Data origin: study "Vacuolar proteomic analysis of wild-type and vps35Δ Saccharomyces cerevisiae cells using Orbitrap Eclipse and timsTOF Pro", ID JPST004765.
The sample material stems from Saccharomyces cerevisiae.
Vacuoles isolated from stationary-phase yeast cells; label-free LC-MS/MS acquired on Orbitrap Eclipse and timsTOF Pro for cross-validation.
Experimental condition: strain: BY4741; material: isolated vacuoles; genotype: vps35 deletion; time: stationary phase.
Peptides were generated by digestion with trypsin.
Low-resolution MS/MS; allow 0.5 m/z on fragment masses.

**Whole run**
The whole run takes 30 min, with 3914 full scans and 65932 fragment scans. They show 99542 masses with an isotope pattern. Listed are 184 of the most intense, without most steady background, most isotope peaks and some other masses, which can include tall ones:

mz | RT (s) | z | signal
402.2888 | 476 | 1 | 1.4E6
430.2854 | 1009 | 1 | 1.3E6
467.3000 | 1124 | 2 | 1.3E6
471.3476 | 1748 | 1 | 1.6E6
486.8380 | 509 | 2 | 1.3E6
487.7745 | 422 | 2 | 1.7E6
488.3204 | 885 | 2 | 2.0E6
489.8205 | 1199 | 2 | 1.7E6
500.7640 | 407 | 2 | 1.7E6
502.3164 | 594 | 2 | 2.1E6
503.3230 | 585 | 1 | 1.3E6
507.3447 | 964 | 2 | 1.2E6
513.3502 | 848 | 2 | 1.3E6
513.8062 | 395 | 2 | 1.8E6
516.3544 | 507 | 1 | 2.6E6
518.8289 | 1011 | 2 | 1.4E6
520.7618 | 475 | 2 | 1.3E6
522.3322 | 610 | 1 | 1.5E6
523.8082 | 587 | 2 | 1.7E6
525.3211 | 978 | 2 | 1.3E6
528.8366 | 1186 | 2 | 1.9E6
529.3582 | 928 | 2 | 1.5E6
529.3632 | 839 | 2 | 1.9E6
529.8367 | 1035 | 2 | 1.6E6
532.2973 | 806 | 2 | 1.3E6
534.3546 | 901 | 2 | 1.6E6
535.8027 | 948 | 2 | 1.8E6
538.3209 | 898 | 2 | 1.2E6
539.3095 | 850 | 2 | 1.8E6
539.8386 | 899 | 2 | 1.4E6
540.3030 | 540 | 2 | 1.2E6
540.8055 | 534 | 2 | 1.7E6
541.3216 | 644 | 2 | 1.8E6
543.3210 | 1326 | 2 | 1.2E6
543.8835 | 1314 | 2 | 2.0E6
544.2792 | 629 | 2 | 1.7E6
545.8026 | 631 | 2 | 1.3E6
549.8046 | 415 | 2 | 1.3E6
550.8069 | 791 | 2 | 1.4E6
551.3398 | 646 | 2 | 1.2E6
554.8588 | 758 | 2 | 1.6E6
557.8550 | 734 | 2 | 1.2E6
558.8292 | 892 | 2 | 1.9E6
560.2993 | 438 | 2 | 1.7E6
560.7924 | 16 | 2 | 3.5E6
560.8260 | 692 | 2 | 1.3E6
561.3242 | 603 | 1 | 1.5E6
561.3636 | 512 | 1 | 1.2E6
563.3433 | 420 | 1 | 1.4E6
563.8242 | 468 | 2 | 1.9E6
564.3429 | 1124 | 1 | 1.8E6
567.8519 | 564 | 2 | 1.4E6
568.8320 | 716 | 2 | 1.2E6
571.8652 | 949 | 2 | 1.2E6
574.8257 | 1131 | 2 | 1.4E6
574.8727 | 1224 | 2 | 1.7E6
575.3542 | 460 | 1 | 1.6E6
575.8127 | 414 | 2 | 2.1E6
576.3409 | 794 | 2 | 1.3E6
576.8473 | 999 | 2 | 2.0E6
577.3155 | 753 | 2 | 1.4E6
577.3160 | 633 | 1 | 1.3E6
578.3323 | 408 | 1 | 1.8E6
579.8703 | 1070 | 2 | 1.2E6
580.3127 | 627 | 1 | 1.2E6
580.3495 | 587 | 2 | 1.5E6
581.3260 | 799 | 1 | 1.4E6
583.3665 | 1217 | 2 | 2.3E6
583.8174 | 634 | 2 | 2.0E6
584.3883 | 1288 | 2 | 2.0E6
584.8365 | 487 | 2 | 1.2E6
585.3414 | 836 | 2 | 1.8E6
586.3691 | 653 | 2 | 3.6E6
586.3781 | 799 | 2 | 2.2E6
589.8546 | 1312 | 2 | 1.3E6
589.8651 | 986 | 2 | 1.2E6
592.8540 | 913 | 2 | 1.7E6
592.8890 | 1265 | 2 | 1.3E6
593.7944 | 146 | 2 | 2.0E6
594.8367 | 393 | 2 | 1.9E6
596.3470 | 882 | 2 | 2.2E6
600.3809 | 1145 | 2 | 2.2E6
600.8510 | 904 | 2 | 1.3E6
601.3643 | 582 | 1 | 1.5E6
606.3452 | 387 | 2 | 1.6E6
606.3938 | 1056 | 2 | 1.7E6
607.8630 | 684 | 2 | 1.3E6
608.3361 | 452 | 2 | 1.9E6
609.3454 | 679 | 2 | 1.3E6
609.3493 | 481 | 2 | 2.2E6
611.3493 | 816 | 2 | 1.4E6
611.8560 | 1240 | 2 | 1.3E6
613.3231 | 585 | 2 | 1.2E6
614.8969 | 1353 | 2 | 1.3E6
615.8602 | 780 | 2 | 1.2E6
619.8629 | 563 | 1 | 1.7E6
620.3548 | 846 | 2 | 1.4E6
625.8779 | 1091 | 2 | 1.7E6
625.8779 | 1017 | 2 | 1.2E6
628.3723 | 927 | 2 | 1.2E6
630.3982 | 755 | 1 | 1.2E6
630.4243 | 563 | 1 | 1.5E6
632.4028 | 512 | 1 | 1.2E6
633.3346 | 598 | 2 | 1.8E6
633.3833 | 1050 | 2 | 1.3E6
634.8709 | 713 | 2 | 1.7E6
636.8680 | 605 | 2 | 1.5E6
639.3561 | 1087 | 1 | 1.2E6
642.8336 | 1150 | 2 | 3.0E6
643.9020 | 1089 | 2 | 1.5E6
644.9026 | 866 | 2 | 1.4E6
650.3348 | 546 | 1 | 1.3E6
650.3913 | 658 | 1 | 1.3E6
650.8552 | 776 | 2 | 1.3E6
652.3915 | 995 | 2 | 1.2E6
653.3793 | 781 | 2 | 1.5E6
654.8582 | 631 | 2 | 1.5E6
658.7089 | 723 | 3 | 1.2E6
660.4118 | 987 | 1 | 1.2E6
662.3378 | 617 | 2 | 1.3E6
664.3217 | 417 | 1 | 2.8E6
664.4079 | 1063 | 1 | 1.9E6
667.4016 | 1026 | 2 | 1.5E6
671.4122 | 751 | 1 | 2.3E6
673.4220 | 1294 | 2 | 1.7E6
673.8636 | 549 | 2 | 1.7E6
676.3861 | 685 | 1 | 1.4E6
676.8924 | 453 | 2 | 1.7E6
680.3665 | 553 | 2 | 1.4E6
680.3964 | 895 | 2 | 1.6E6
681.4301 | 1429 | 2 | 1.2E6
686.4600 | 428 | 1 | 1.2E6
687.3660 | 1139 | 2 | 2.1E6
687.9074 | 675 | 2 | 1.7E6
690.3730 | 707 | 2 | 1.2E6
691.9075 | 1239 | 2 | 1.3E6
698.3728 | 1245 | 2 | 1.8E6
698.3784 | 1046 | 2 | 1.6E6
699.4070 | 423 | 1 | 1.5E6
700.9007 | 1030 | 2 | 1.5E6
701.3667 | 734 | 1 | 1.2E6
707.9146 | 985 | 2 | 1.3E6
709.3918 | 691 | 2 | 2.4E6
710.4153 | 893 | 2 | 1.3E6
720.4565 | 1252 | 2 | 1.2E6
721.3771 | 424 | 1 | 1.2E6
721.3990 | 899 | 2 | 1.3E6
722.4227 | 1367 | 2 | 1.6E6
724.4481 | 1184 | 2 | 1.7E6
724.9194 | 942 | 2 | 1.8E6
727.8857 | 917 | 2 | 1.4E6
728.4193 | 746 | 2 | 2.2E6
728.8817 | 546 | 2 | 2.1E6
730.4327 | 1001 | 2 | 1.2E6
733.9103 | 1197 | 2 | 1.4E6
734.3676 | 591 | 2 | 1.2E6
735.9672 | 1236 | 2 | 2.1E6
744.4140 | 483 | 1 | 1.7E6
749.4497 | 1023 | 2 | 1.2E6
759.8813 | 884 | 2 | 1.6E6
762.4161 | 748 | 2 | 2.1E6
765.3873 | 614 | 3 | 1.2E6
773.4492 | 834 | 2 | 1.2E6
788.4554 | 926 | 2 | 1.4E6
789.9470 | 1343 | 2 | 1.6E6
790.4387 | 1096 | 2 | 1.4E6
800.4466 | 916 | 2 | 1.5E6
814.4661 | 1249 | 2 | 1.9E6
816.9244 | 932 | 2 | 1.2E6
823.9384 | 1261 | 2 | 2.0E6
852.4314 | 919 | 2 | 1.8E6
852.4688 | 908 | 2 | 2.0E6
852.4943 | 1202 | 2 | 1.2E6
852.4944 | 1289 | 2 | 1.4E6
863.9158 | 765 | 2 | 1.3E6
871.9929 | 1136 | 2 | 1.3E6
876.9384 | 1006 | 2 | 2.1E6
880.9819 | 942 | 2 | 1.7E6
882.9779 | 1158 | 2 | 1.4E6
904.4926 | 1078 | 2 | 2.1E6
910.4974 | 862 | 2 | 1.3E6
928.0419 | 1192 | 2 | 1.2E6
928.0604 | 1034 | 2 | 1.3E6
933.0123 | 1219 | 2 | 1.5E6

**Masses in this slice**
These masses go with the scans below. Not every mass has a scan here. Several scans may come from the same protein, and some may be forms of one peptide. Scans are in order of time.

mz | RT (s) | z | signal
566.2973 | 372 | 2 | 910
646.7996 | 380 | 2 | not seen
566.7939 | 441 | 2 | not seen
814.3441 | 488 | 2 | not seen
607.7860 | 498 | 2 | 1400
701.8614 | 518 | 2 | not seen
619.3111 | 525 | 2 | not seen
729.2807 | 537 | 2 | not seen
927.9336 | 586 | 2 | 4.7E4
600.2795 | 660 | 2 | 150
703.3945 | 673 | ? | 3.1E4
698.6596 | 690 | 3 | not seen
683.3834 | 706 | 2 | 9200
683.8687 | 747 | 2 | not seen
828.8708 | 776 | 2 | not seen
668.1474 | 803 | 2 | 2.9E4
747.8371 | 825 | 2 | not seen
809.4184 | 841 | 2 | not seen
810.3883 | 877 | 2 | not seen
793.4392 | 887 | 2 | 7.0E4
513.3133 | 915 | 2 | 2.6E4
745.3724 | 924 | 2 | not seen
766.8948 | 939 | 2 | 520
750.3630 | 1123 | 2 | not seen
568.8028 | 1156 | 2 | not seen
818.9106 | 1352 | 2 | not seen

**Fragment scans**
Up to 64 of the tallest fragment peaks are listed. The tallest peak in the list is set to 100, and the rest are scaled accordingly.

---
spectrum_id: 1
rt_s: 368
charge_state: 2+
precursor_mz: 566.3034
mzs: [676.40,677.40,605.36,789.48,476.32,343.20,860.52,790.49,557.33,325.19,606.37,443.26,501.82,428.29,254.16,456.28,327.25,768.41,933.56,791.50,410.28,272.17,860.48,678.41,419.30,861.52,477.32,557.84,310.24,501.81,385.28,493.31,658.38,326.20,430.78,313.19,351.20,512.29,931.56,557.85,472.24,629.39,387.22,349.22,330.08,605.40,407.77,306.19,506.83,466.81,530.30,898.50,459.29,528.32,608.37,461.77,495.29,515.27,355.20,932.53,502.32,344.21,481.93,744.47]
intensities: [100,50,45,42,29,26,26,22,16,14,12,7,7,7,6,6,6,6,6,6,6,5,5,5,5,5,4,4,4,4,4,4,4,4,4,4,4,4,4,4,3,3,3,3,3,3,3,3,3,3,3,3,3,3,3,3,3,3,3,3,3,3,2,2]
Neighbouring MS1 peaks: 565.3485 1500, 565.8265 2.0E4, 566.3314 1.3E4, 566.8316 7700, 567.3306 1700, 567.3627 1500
Match: EAAAIAEGK[+57.0215]SK
Chance of being right: 75%
Source protein: Large ribosomal subunit protein eL8B (RPL8B, P29453), if the peptide is right
Annotated peaks:
254.16 → b3-18
272.17 → b3
325.19 → b4-18
343.20 → b4
419.30 → y3
428.29 → a5
456.28 → b5
459.29 → y4-17
476.32 → y4
477.32 → y4 isotope
557.33 → precursor-18^2+
605.36 → y5
658.38 → y6-18
676.40 → y6
677.40 → y6 isotope
789.48 → y7
790.49 → y7 isotope
860.52 → y8
861.52 → y8 isotope
898.50 → b9
931.56 → y9
932.53 → y9 isotope

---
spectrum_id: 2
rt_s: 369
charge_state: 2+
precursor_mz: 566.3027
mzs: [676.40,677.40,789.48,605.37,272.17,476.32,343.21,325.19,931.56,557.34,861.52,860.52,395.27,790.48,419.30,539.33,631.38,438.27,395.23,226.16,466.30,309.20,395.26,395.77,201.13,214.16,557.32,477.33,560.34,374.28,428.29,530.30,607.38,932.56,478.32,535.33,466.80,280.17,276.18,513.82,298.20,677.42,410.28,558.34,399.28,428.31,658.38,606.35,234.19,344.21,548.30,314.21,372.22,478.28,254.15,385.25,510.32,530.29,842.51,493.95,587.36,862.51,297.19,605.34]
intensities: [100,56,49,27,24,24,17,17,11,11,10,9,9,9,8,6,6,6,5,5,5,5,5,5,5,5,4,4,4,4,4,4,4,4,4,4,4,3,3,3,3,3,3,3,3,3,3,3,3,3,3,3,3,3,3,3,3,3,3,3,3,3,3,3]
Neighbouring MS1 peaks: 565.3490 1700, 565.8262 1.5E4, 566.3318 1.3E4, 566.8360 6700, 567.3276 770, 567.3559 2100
Match: EAAAIAEGK[+57.0215]SK
Chance of being right: 70%
Source protein: Large ribosomal subunit protein eL8B (RPL8B, P29453), if the peptide is right
Annotated peaks:
201.13 → b2
234.19 → y2
254.15 → b3-18
272.17 → b3
325.19 → b4-18
343.21 → b4
395.27 → y7^2+
419.30 → y3
428.29 → a5
438.27 → b5-18
476.32 → y4
477.33 → y4 isotope
557.34 → precursor-18^2+
587.36 → y5-18
605.37 → y5
606.35 → y5 isotope
658.38 → y6-18
676.40 → y6
677.40 → y6 isotope
789.48 → y7
790.48 → y7 isotope
842.51 → y8-18
860.52 → y8
931.56 → y9
932.56 → y9 isotope

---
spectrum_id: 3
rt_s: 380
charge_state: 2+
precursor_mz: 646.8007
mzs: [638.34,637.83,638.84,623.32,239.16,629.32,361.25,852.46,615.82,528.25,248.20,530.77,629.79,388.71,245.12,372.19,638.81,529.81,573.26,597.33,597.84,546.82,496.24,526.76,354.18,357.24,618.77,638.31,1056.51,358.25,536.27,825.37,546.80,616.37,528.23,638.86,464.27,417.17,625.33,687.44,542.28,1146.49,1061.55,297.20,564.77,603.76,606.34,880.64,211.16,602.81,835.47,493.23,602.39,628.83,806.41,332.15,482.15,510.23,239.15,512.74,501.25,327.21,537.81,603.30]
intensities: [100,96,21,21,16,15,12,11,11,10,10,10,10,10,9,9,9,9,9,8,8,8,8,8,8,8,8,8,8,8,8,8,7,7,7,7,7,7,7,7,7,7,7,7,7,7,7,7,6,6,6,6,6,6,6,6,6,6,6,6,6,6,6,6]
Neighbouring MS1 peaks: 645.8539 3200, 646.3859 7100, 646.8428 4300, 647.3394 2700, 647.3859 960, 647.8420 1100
Match: HTDSSITSDTTK
Chance of being right: 98%
Source protein: Altered inheritance of mitochondria protein 21 (AIM21, P40563)
Annotated peaks:
211.16 → a2
239.16 → b2
248.20 → y2
332.15 → y3-17
354.18 → b3
464.27 → y4
510.23 → b5-18
528.25 → b5
623.32 → b6-18
637.83 → precursor-18^2+
835.47 → y8-17
852.46 → y8
1146.49 → b11

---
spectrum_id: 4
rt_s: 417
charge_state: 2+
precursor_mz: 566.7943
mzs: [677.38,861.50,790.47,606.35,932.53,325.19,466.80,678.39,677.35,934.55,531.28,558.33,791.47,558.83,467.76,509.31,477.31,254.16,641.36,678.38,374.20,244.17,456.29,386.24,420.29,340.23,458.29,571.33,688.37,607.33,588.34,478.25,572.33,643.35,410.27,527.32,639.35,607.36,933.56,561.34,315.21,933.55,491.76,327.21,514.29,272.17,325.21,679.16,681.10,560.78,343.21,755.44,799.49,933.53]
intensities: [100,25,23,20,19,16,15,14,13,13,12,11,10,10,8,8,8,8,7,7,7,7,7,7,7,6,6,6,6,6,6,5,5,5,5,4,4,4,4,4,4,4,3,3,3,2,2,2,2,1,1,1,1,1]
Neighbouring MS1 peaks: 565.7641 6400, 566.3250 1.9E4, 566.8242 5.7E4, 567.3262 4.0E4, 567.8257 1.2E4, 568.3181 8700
Match: EAAAIAEGK[+58.0055]SK
Chance of being right: 65%
Alternative assignments: EAAAIAEGKSK[+58.0055] [5%]
Positional isomers that this scan does not fully resolve.
Source protein: Large ribosomal subunit protein eL8B (RPL8B, P29453), if the peptide is right
Annotated peaks, assuming the first:
244.17 → a3
254.16 → b3-18
272.17 → b3
315.21 → a4
325.19 → b4-18
343.21 → b4
420.29 → y3
456.29 → b5
466.80 → y9^2+
477.31 → y4
509.31 → b6-18
527.32 → b6
588.34 → y5-18
606.35 → y5
607.33 → y5 isotope
677.38 → y6
678.38 → y6 isotope
790.47 → y7
791.47 → y7 isotope
861.50 → y8
932.53 → y9
933.53 → y9 isotope

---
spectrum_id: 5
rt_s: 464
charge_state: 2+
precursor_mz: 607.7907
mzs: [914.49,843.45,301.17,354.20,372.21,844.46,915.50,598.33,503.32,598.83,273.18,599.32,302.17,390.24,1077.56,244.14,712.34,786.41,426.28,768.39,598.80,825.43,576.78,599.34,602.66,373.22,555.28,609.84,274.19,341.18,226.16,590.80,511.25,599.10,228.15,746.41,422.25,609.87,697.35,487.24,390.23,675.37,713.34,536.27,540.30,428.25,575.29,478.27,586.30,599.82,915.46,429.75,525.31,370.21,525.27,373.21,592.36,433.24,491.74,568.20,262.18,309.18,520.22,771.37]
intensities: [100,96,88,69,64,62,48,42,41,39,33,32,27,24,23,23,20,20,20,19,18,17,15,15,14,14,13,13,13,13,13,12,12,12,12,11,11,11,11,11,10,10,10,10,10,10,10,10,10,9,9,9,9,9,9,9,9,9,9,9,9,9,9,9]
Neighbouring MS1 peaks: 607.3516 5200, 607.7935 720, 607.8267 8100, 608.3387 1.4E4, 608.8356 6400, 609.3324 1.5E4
Match: HYAPAGDIQDK
Chance of being right: 99%
Source protein: ATP-dependent RNA helicase DBP10 (DBP10, Q12389)
Annotated peaks:
244.14 → y2-18
262.18 → y2
273.18 → a2
301.17 → b2
354.20 → b3-18
372.21 → b3
390.24 → y3
422.25 → y8^2+
503.32 → y4
540.30 → b5
598.33 → precursor-18^2+
675.37 → y6
712.34 → b7
713.34 → b7 isotope
746.41 → y7
825.43 → b8
843.45 → y8
844.46 → y8 isotope
914.49 → y9
915.46 → y9 isotope
1077.56 → y10

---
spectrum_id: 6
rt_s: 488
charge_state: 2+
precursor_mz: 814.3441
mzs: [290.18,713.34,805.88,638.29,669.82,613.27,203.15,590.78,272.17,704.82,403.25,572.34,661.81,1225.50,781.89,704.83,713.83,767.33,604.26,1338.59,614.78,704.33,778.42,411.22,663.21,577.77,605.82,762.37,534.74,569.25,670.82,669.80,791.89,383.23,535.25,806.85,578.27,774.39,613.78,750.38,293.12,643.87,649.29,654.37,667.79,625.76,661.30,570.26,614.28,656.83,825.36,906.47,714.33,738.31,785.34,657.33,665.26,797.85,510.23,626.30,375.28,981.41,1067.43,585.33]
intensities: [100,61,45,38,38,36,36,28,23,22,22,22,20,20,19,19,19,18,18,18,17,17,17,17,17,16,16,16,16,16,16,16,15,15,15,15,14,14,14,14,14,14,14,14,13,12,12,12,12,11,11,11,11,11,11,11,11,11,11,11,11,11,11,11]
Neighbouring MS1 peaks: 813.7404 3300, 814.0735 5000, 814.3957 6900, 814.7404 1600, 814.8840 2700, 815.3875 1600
Match: NEHEGAEGNESAISPS
Chance of being right: 99%
Source protein: Altered inheritance of mitochondria protein 21 (AIM21, P40563)
Annotated peaks:
203.15 → y2
272.17 → y3-18
290.18 → y3
403.25 → y4
510.23 → b4
613.27 → b12^2+
638.29 → b6
669.82 → b13^2+
713.34 → b14^2+
750.38 → b7-17
767.33 → b7
1067.43 → b10
1225.50 → b12
1338.59 → b13

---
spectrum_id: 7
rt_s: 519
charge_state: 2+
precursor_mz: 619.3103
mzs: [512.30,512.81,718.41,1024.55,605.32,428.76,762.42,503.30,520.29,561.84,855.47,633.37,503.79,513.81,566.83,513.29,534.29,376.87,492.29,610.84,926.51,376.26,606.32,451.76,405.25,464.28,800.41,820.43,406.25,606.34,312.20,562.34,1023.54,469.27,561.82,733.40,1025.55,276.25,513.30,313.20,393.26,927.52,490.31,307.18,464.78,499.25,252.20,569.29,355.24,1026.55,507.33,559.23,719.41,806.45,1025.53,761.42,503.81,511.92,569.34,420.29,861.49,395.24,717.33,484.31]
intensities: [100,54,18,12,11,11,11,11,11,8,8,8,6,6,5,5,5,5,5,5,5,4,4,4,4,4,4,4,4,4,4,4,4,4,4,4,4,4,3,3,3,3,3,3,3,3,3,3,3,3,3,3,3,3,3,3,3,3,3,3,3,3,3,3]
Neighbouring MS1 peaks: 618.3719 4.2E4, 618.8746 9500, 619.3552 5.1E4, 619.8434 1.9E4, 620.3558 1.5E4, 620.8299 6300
Match: DVPAHLAENSGK
Chance of being right: 99%
Source protein: HDA1 complex subunit 3 (HDA3, Q06623)
Annotated peaks:
312.20 → b3
355.24 → a4
405.25 → y4
492.29 → a5
503.30 → b5-17 or y10-18^2+
512.30 → y10^2+
520.29 → b5
534.29 → y5
561.84 → y11^2+
605.32 → y6
606.32 → y6 isotope
633.37 → b6
718.41 → y7
719.41 → y7 isotope
855.47 → y8
926.51 → y9
927.52 → y9 isotope
1023.54 → y10

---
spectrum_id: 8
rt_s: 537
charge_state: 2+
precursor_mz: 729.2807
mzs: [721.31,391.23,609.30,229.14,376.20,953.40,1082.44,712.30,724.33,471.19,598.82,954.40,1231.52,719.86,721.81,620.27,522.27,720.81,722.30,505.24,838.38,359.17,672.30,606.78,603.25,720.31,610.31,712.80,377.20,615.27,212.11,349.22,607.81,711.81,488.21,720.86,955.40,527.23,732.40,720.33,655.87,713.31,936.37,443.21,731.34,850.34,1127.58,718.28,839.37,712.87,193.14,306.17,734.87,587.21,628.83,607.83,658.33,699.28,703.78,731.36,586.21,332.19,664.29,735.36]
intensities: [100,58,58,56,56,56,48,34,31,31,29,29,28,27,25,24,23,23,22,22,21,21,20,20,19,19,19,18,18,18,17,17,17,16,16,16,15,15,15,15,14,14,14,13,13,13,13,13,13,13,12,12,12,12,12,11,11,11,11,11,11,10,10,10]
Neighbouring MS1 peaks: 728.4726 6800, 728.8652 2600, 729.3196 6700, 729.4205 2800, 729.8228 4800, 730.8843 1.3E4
Match: NNFEDNDSMSER
Chance of being right: 99%
Source protein: Uncharacterized protein JIP4 (JIP4, Q03361)
Annotated peaks:
212.11 → b2-17
229.14 → b2
359.17 → b3-17
376.20 → b3
377.20 → b3 isotope
391.23 → y3
488.21 → b4-17
505.24 → b4
522.27 → y4
603.25 → b5-17
609.30 → y5
610.31 → y5 isotope
615.27 → y10^2+
620.27 → b5
672.30 → y11^2+
720.31 → precursor-18^2+
724.33 → y6
838.38 → y7
839.37 → y7 isotope
936.37 → b8
953.40 → y8
954.40 → y8 isotope
1082.44 → y9

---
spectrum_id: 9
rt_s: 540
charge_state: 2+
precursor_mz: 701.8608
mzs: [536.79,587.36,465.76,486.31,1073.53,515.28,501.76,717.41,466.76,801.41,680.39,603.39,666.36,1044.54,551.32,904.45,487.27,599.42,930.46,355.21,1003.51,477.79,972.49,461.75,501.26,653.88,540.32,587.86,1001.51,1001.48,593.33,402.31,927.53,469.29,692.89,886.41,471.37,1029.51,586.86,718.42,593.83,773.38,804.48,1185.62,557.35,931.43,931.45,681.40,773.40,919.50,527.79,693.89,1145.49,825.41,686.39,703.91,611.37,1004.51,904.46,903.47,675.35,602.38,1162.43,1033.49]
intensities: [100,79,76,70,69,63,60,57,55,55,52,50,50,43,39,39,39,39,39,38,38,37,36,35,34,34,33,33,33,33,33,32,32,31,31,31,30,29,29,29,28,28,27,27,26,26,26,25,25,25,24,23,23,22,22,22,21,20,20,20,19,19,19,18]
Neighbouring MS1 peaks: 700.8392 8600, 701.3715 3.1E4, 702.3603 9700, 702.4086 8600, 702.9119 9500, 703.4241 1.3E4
Match: TEVRAEDEAALAK
Chance of being right: 99%
Source protein: Large ribosomal subunit protein eL8B (RPL8B, P29453) (or a close relative)
Annotated peaks:
402.31 → y4
469.29 → b4-17
486.31 → b4
540.32 → b5-17
557.35 → b5
586.86 → y11^2+
602.38 → y6
686.39 → b6
692.89 → precursor-18^2+
717.41 → y7
718.42 → y7 isotope
773.38 → a7
801.41 → b7
930.46 → b8
931.43 → b8 isotope
1001.51 → b9
1073.53 → y10
1185.62 → b11

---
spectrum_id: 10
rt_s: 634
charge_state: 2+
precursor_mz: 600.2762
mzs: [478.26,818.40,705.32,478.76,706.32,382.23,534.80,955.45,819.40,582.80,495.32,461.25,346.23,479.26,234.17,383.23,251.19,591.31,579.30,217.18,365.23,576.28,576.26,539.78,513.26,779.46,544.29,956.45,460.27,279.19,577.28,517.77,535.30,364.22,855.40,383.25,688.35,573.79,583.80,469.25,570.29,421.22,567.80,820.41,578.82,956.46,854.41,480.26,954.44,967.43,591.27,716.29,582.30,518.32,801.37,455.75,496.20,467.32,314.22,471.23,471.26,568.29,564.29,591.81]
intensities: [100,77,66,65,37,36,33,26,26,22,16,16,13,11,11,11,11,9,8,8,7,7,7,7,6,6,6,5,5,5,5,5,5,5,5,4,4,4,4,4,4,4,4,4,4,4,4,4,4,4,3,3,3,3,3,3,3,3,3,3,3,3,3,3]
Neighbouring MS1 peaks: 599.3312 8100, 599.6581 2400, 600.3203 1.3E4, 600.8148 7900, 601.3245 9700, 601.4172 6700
Match: MLHLEDDNGR
Chance of being right: 99%
Source protein: Vacuole localized DSC protein 1 (VLD1, P40570)
Annotated peaks:
217.18 → a2
346.23 → y3
364.22 → b3-18
382.23 → b3
383.23 → b3 isotope
461.25 → y4
467.32 → a4
478.26 → y8^2+
495.32 → b4
496.20 → b4 isotope
534.80 → y9^2+
576.28 → y5
591.31 → precursor-18^2+
688.35 → y6-17
705.32 → y6
706.32 → y6 isotope
801.37 → y7-17
818.40 → y7
819.40 → y7 isotope
854.41 → b7
955.45 → y8
956.45 → y8 isotope

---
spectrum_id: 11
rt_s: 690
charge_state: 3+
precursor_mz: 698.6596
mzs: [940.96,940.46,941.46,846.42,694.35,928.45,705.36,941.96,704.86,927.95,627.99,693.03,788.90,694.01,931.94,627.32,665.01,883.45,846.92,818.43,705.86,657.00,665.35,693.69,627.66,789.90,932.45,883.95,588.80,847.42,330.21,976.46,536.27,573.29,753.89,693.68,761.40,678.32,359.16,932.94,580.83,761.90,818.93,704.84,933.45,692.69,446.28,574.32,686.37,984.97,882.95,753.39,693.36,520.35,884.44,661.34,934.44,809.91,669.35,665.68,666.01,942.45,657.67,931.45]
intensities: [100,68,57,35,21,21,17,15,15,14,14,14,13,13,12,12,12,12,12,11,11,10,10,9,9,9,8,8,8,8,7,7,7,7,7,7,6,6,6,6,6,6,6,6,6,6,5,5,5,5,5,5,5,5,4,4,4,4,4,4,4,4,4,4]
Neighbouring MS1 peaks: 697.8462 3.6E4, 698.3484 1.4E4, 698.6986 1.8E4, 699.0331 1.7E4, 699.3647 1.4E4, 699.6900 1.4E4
Match: TIDENISHLHDNMQNANK
Chance of being right: 99%
Source protein: Syntaxin VAM3 (VAM3, Q12241)
Annotated peaks:
330.21 → b3
446.28 → y4
536.27 → y9^2+
573.29 → b5
580.83 → b10^2+
627.66 → y16^3+
661.34 → y11^2+
665.35 → y17^3+
669.35 → b6-17
686.37 → b6
693.03 → precursor-18^3+
704.86 → y12^2+
705.36 → y6
818.43 → y14^2+
882.95 → y15^2+
940.46 → y16^2+

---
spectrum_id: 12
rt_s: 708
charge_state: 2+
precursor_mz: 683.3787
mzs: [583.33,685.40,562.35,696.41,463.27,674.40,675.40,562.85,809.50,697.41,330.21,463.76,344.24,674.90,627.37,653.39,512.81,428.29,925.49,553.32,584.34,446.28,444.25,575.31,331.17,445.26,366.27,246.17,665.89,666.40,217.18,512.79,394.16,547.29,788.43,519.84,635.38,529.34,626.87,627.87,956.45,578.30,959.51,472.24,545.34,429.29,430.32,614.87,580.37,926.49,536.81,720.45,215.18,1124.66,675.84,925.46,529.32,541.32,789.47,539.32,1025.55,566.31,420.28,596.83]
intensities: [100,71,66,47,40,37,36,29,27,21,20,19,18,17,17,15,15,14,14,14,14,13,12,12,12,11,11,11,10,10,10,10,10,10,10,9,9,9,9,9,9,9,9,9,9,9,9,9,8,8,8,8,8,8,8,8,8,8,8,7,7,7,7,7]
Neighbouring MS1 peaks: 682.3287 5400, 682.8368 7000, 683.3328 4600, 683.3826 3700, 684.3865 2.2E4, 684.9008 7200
Match: IESNILIHQNGK
Chance of being right: 99%
Source protein: Syntaxin VAM3 (VAM3, Q12241)
Annotated peaks:
215.18 → a2
330.21 → b3
428.29 → y4-18
444.25 → b4
446.28 → y4
529.34 → a5
539.32 → b5-18
562.35 → y10^2+
566.31 → y5-17
583.33 → y5
584.34 → y5 isotope
626.87 → y11^2+
653.39 → b6-17
674.40 → precursor-18^2+
696.41 → y6
697.41 → y6 isotope
809.50 → y7

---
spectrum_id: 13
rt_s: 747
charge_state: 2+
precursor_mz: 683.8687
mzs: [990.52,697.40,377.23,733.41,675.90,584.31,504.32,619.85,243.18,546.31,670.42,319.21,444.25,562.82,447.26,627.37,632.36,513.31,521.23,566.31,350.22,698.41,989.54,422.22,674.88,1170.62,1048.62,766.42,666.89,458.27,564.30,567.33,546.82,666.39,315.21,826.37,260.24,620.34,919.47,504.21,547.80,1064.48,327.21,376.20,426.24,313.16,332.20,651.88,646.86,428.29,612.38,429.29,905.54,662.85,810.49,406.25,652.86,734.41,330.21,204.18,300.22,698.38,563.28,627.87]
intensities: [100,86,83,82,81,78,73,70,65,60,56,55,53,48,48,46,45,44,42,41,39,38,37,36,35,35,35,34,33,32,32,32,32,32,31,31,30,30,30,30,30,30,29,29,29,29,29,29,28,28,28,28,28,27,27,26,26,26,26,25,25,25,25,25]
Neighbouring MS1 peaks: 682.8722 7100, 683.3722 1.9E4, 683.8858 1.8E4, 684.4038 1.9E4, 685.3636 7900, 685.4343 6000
Relative to scan 12, this peptide measures about 0.98 Da heavier. Shared peaks include that scan's b3, b4 and y10^2+.
Match: IESNILIHQN[+0.9840]GK
Chance of being right: 95%
Source protein: Syntaxin VAM3 (VAM3, Q12241)
Annotated peaks:
204.18 → y2
243.18 → b2
313.16 → b3-17
319.21 → y3
330.21 → b3
426.24 → b4-18
444.25 → b4
447.26 → y4
562.82 → y10^2+
566.31 → y5-18
584.31 → y5
627.37 → y11^2+
670.42 → b6
674.88 → precursor-18^2+
697.40 → y6
698.38 → y6 isotope
810.49 → y7
905.54 → y8-18
1048.62 → b9

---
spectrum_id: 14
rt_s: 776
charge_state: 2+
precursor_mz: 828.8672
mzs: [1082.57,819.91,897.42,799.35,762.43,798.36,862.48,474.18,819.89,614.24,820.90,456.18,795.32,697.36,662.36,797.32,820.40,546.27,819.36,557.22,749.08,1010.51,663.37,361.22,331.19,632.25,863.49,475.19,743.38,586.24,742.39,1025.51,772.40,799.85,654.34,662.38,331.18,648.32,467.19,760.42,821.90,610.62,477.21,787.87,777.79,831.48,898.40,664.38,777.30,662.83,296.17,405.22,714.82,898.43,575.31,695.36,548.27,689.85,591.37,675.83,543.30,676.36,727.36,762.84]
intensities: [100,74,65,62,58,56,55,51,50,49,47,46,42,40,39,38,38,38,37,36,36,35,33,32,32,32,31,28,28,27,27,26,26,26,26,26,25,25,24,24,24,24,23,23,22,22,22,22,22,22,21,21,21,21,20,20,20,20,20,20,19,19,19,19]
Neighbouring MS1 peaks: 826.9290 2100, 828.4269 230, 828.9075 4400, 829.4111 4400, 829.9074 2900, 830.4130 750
Match: GDDGETGYTVSEDALK
Chance of being right: 99%
Source protein: ATP-dependent RNA helicase DBP10 (DBP10, Q12389)
Annotated peaks:
331.19 → y3
456.18 → b5-18
474.18 → b5
557.22 → b6-18
575.31 → y5 or b6
614.24 → b7-18
632.25 → b7
662.36 → y6
777.30 → b8-18
795.32 → b8
819.91 → precursor-18^2+
862.48 → y8
863.49 → y8 isotope
1025.51 → y9
1082.57 → y10

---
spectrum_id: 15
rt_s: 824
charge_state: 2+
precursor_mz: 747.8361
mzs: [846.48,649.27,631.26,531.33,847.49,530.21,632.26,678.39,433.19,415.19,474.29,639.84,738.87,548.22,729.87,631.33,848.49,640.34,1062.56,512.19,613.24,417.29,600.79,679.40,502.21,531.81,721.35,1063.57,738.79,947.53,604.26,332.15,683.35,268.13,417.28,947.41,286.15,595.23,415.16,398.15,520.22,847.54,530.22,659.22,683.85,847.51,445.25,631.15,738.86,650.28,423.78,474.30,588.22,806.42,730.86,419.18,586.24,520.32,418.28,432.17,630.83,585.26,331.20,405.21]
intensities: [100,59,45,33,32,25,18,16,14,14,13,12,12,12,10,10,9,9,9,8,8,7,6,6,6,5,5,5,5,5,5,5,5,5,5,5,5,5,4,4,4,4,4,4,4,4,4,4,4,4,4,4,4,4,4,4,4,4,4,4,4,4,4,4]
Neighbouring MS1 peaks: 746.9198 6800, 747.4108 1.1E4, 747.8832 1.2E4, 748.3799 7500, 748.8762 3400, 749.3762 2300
Match: ESSEDTPAFNEIR
Chance of being right: 99%
Source protein: Carbon catabolite-derepressing protein kinase (SNF1, P06782)
Annotated peaks:
286.15 → b3-18
405.21 → a4
415.19 → b4-18
417.29 → y3
423.78 → y7^2+
433.19 → b4
474.29 → y8^2+
520.22 → a5
530.21 → b5-18
531.33 → y4
531.81 → y9^2+
548.22 → b5
631.26 → b6-18
639.84 → y11^2+
649.27 → b6
650.28 → b6 isotope
678.39 → y5
679.40 → y5 isotope
683.35 → y12^2+
738.87 → precursor-18^2+
846.48 → y7
847.49 → y7 isotope
947.53 → y8
1062.56 → y9
1063.57 → y9 isotope

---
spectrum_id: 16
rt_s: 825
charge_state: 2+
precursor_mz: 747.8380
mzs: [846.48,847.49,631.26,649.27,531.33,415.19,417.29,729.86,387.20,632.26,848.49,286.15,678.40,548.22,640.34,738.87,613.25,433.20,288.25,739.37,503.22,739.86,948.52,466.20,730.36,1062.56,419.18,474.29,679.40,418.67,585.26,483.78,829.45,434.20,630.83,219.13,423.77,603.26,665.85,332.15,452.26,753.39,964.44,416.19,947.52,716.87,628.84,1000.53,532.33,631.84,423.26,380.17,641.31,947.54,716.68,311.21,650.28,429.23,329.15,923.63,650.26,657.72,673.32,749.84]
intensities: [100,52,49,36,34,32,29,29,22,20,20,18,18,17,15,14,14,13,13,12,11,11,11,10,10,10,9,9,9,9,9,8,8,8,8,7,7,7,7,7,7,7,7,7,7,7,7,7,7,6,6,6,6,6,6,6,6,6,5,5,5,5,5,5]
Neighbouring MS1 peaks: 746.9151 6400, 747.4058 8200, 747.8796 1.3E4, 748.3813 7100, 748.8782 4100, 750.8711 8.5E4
The same precursor as scan 15 and at about the same time. The peaks in common include that scan's y3, y4, y5, y7, y7^2+, y8, y8^2+ and y9.
Match: ESSEDTPAFNEIR
Chance of being right: 99%
Source protein: Carbon catabolite-derepressing protein kinase (SNF1, P06782)
Annotated peaks:
286.15 → b3-18
288.25 → y2
415.19 → b4-18
417.29 → y3
423.77 → y7^2+
433.20 → b4
474.29 → y8^2+
531.33 → y4
532.33 → y4 isotope
548.22 → b5
631.26 → b6-18
649.27 → b6
650.26 → b6 isotope
678.40 → y5
679.40 → y5 isotope
738.87 → precursor-18^2+
829.45 → y7-17
846.48 → y7
847.49 → y7 isotope
947.52 → y8
964.44 → b9
1062.56 → y9

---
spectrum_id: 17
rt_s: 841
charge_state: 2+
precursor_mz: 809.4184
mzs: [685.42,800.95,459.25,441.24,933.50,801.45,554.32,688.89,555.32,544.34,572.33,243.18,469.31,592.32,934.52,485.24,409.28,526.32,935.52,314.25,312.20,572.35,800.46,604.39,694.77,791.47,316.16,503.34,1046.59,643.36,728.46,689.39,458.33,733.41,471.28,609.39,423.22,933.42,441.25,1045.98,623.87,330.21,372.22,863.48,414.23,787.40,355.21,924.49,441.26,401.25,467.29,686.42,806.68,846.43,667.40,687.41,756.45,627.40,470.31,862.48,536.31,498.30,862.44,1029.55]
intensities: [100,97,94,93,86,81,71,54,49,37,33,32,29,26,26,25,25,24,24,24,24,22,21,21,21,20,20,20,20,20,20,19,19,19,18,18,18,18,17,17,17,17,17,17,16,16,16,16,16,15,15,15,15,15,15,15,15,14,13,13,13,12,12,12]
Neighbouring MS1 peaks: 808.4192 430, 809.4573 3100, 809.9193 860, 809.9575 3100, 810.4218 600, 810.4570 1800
Match: EIESLIAEETNNKK
Chance of being right: 99%
Source protein: Structural maintenance of chromosomes protein 3 (SMC3, P47037)
Annotated peaks:
243.18 → b2
372.22 → b3
441.24 → b4-18
459.25 → b4
467.29 → y8^2+
503.34 → y4
544.34 → a5
554.32 → b5-18
572.33 → b5
604.39 → y5
623.87 → y11^2+
667.40 → b6-18
685.42 → b6
686.42 → b6 isotope
733.41 → y6
756.45 → b7
800.46 → precursor-18^2+
862.48 → y7
933.50 → y8
934.52 → y8 isotope
1029.55 → y9-17
1046.59 → y9

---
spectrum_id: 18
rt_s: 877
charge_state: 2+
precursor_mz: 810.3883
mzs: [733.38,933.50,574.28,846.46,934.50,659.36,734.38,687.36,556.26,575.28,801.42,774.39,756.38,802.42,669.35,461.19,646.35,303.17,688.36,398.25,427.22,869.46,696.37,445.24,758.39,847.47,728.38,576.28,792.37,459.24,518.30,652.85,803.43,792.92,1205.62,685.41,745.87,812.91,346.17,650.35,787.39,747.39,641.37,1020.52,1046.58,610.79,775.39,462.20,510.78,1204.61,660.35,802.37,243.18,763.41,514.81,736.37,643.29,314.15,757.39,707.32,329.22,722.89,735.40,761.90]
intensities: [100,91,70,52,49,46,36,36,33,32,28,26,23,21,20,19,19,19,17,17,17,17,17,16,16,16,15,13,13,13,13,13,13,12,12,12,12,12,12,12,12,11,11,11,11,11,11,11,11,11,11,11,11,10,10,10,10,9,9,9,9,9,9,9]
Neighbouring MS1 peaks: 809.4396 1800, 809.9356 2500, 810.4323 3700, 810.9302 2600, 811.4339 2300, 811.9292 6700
Match: IDSEEISLSQDVER
Chance of being right: 99%
Source protein: Regulator of Ty1 transposition protein 107 (RTT107, P38850)
Annotated peaks:
427.22 → b4-18
445.24 → b4
518.30 → y4
556.26 → b5-18
574.28 → b5
575.28 → b5 isotope
646.35 → y5
652.85 → y11^2+
659.36 → a6
669.35 → b6-18
687.36 → b6
688.36 → b6 isotope
696.37 → y12^2+
733.38 → y6
734.38 → y6 isotope
756.38 → b7-18
757.39 → b7-18 isotope
774.39 → b7
775.39 → b7 isotope
801.42 → precursor-18^2+
846.46 → y7
847.47 → y7 isotope
869.46 → b8-18
933.50 → y8
934.50 → y8 isotope
1046.58 → y9

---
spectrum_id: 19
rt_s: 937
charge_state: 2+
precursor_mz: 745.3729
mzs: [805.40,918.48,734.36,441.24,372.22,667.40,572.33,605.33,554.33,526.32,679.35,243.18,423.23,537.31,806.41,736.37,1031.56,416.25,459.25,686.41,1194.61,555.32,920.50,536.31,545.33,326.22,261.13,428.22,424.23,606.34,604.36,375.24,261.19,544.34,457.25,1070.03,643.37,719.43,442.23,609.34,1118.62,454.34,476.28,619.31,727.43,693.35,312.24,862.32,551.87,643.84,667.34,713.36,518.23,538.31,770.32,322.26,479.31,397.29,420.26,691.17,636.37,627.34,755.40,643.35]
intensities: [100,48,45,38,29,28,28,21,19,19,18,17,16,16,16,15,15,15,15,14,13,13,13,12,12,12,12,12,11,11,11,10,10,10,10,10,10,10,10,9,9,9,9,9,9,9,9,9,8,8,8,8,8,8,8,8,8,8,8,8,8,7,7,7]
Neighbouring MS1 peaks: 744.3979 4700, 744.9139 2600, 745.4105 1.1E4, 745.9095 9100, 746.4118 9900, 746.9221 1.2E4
Against scan 17, this peptide measures about 128.09 Da lighter. Recurring here: that scan's b2, b3, b4 and b5. Shifted by that mass: that scan's y4 to 375.24 (y3 here), y5 to 476.28 (y4 here), y6 to 605.33 (y5 here), y7 to 734.36 (y6 here), y8 to 805.40 (y7 here).
Match: EIESLIAEETNNK
Chance of being right: 99%
Source protein: Structural maintenance of chromosomes protein 3 (SMC3, P47037)
Annotated peaks:
243.18 → b2
261.13 → y2
372.22 → b3
375.24 → y3
441.24 → b4-18
442.23 → b4-18 isotope
459.25 → b4
476.28 → y4
544.34 → a5
554.33 → b5-18
572.33 → b5
605.33 → y5
606.34 → y5 isotope
667.40 → b6-18
734.36 → y6
736.37 → precursor-18^2+
805.40 → y7
806.41 → y7 isotope
918.48 → y8
1031.56 → y9
1118.62 → y10

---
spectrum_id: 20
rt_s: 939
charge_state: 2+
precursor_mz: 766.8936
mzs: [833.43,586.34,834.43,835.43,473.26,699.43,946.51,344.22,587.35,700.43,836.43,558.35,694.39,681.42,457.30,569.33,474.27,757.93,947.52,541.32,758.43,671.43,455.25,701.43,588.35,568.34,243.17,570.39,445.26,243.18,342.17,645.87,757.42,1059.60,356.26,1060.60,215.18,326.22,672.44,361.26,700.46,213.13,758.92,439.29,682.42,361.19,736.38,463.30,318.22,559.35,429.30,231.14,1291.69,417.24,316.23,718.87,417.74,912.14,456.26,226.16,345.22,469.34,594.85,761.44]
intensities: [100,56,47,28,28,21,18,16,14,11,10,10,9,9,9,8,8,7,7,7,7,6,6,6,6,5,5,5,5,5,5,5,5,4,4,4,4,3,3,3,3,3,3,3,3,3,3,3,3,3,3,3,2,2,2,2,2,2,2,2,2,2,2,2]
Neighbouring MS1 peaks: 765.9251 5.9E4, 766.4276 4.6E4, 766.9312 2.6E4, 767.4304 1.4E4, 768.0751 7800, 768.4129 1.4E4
Match: IETELIPNC[+57.0215]TSVR at M+1
Chance of being right: 98%
Source protein: Syntaxin VAM3 (VAM3, Q12241)
Annotated peaks:
215.18 → a2
243.17 → b2
316.23 → a3
326.22 → b3-18
344.22 → b3
361.26 → y3
417.24 → y7^2+
455.25 → b4-18
473.26 → b4
474.27 → b4 isotope
558.35 → a5
568.34 → b5-18
569.33 → b5-17
586.34 → b5
587.35 → b5 isotope
594.85 → y10^2+
671.43 → a6
681.42 → b6-18
682.42 → b6-18 isotope
699.43 → b6
700.43 → b6 isotope
736.38 → y6
757.42 → precursor-18^2+
833.43 → y7
834.43 → y7 isotope
946.51 → y8
947.52 → y8 isotope
1059.60 → y9

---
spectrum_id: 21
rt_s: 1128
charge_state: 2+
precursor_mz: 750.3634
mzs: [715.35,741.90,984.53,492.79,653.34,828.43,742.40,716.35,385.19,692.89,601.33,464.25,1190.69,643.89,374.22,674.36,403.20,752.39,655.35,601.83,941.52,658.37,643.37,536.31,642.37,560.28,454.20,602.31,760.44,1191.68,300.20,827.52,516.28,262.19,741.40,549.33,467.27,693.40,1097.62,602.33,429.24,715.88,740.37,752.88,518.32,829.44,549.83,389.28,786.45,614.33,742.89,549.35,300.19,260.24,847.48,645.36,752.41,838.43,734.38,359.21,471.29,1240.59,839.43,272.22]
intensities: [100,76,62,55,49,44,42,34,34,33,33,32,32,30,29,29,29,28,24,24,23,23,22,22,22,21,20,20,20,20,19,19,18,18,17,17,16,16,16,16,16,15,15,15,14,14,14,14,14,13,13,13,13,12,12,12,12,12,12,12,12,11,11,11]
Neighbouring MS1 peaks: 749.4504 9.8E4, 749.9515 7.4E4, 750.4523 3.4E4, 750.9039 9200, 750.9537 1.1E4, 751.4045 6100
Match: DTWIHSEIEELK
Chance of being right: 90%
Source protein: Structural maintenance of chromosomes protein 3 (SMC3, P47037)
Annotated peaks:
260.24 → y2
385.19 → b3-18
389.28 → y3
403.20 → b3
492.79 → y8^2+
516.28 → b4
518.32 → y4
549.33 → y9^2+
614.33 → y5-17
642.37 → y10^2+
653.34 → b5
692.89 → y11^2+
740.37 → b6
741.40 → precursor-18^2+
760.44 → y6
847.48 → y7
984.53 → y8
1097.62 → y9
1240.59 → b10

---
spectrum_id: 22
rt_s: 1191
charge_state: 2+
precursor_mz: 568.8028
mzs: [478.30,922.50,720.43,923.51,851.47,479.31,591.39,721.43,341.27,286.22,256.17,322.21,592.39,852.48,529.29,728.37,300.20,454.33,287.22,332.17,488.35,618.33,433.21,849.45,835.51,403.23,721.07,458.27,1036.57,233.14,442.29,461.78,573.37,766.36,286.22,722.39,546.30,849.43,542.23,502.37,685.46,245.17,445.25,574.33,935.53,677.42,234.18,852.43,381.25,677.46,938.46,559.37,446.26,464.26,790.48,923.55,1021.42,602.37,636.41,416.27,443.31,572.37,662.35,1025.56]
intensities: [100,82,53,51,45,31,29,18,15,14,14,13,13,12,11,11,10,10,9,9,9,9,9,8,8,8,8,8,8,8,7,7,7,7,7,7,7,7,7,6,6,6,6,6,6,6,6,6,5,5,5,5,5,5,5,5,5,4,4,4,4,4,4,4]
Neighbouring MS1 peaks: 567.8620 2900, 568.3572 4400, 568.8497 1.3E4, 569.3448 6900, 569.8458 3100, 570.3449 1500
Match: TLAMEIPFSK
Chance of being right: 99%
Source protein: Factor arrest protein 10 (FAR10, Q06001)
Annotated peaks:
234.18 → y2
286.22 → b3
381.25 → y3
461.78 → y8^2+
478.30 → y4
479.31 → y4 isotope
546.30 → b5
573.37 → y5-18
591.39 → y5
592.39 → y5 isotope
720.43 → y6
851.47 → y7
852.43 → y7 isotope
922.50 → y8
923.51 → y8 isotope

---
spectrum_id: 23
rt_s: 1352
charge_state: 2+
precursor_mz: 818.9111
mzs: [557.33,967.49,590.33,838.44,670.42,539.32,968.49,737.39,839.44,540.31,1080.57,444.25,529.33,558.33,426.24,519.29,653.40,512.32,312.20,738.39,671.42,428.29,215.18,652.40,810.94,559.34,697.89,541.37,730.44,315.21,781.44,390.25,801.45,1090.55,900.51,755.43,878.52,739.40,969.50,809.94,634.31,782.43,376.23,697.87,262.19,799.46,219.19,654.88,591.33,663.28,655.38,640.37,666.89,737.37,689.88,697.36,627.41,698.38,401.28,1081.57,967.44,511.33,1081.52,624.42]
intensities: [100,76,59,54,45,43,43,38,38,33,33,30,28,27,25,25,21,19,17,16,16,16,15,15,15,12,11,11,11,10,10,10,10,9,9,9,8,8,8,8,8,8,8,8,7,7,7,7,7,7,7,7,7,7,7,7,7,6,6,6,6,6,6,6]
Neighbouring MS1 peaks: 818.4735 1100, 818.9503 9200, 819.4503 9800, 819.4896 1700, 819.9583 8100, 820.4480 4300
Match: ELSNLIETFAEQSR
Chance of being right: 99%
Source protein: Syntaxin VAM3 (VAM3, Q12241)
Annotated peaks:
215.18 → a2
262.19 → y2
312.20 → b3-18
390.25 → y3
426.24 → b4-18
444.25 → b4
519.29 → y4
529.33 → a5
539.32 → b5-18
557.33 → b5
558.33 → b5 isotope
590.33 → y5
591.33 → y5 isotope
652.40 → b6-18
653.40 → b6-17
670.42 → b6
671.42 → b6 isotope
697.89 → y12^2+
737.39 → y6
738.39 → y6 isotope
781.44 → b7-18
799.46 → b7
809.94 → precursor-18^2+
838.44 → y7
839.44 → y7 isotope
900.51 → b8
967.49 → y8
968.49 → y8 isotope
1080.57 → y9
1081.52 → y9 isotope

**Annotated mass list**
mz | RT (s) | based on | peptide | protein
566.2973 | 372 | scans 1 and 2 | EAAAIAEGK[+57.0215]SK (uncertain) | RPL8B, if the peptide is right
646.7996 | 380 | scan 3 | HTDSSITSDTTK | AIM21
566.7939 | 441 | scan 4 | EAAAIAEGK[+58.0055]SK (uncertain) | RPL8B, if the peptide is right
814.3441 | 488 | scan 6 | NEHEGAEGNESAISPS | AIM21
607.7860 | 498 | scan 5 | HYAPAGDIQDK | DBP10
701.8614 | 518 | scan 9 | TEVRAEDEAALAK | RPL8B (or a close relative)
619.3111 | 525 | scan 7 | DVPAHLAENSGK | HDA3
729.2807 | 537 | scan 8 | NNFEDNDSMSER | JIP4
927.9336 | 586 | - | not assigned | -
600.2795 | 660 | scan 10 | MLHLEDDNGR | VLD1
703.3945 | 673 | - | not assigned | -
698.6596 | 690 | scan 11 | TIDENISHLHDNMQNANK | VAM3
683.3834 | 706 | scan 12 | IESNILIHQNGK | VAM3
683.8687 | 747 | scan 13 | IESNILIHQN[+0.9840]GK | VAM3
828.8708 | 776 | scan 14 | GDDGETGYTVSEDALK | DBP10
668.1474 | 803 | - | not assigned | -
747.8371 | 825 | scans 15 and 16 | ESSEDTPAFNEIR | SNF1
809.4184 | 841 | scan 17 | EIESLIAEETNNKK | SMC3
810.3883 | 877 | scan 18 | IDSEEISLSQDVER | RTT107
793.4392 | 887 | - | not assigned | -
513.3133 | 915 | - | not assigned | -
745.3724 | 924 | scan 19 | EIESLIAEETNNK | SMC3
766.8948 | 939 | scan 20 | IETELIPNC[+57.0215]TSVR at M+1 | VAM3
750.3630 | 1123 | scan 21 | DTWIHSEIEELK | SMC3
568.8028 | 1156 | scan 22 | TLAMEIPFSK | FAR10
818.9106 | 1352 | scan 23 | ELSNLIETFAEQSR | VAM3

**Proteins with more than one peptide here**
- Scans 3 and 6: 2 peptides of Altered inheritance of mitochondria protein 21 (AIM21, P40563). These scans cover residues 154-169 and 434-445 of its 679 residues.
- Scans 5 and 14: 2 peptides of ATP-dependent RNA helicase DBP10 (DBP10, Q12389). These scans cover residues 743-758 and 792-802 of its 995 residues.
- Scans 11, 12, 13, 20 and 23: 4 peptides of Syntaxin VAM3 (VAM3, Q12241). These scans cover residues 29-42, 64-76, 79-90 and 230-247 of its 283 residues.
- Scans 17, 19 and 21: 3 peptides of Structural maintenance of chromosomes protein 3 (SMC3, P47037). These scans cover residues 400-411 and 897-910 of its 1230 residues.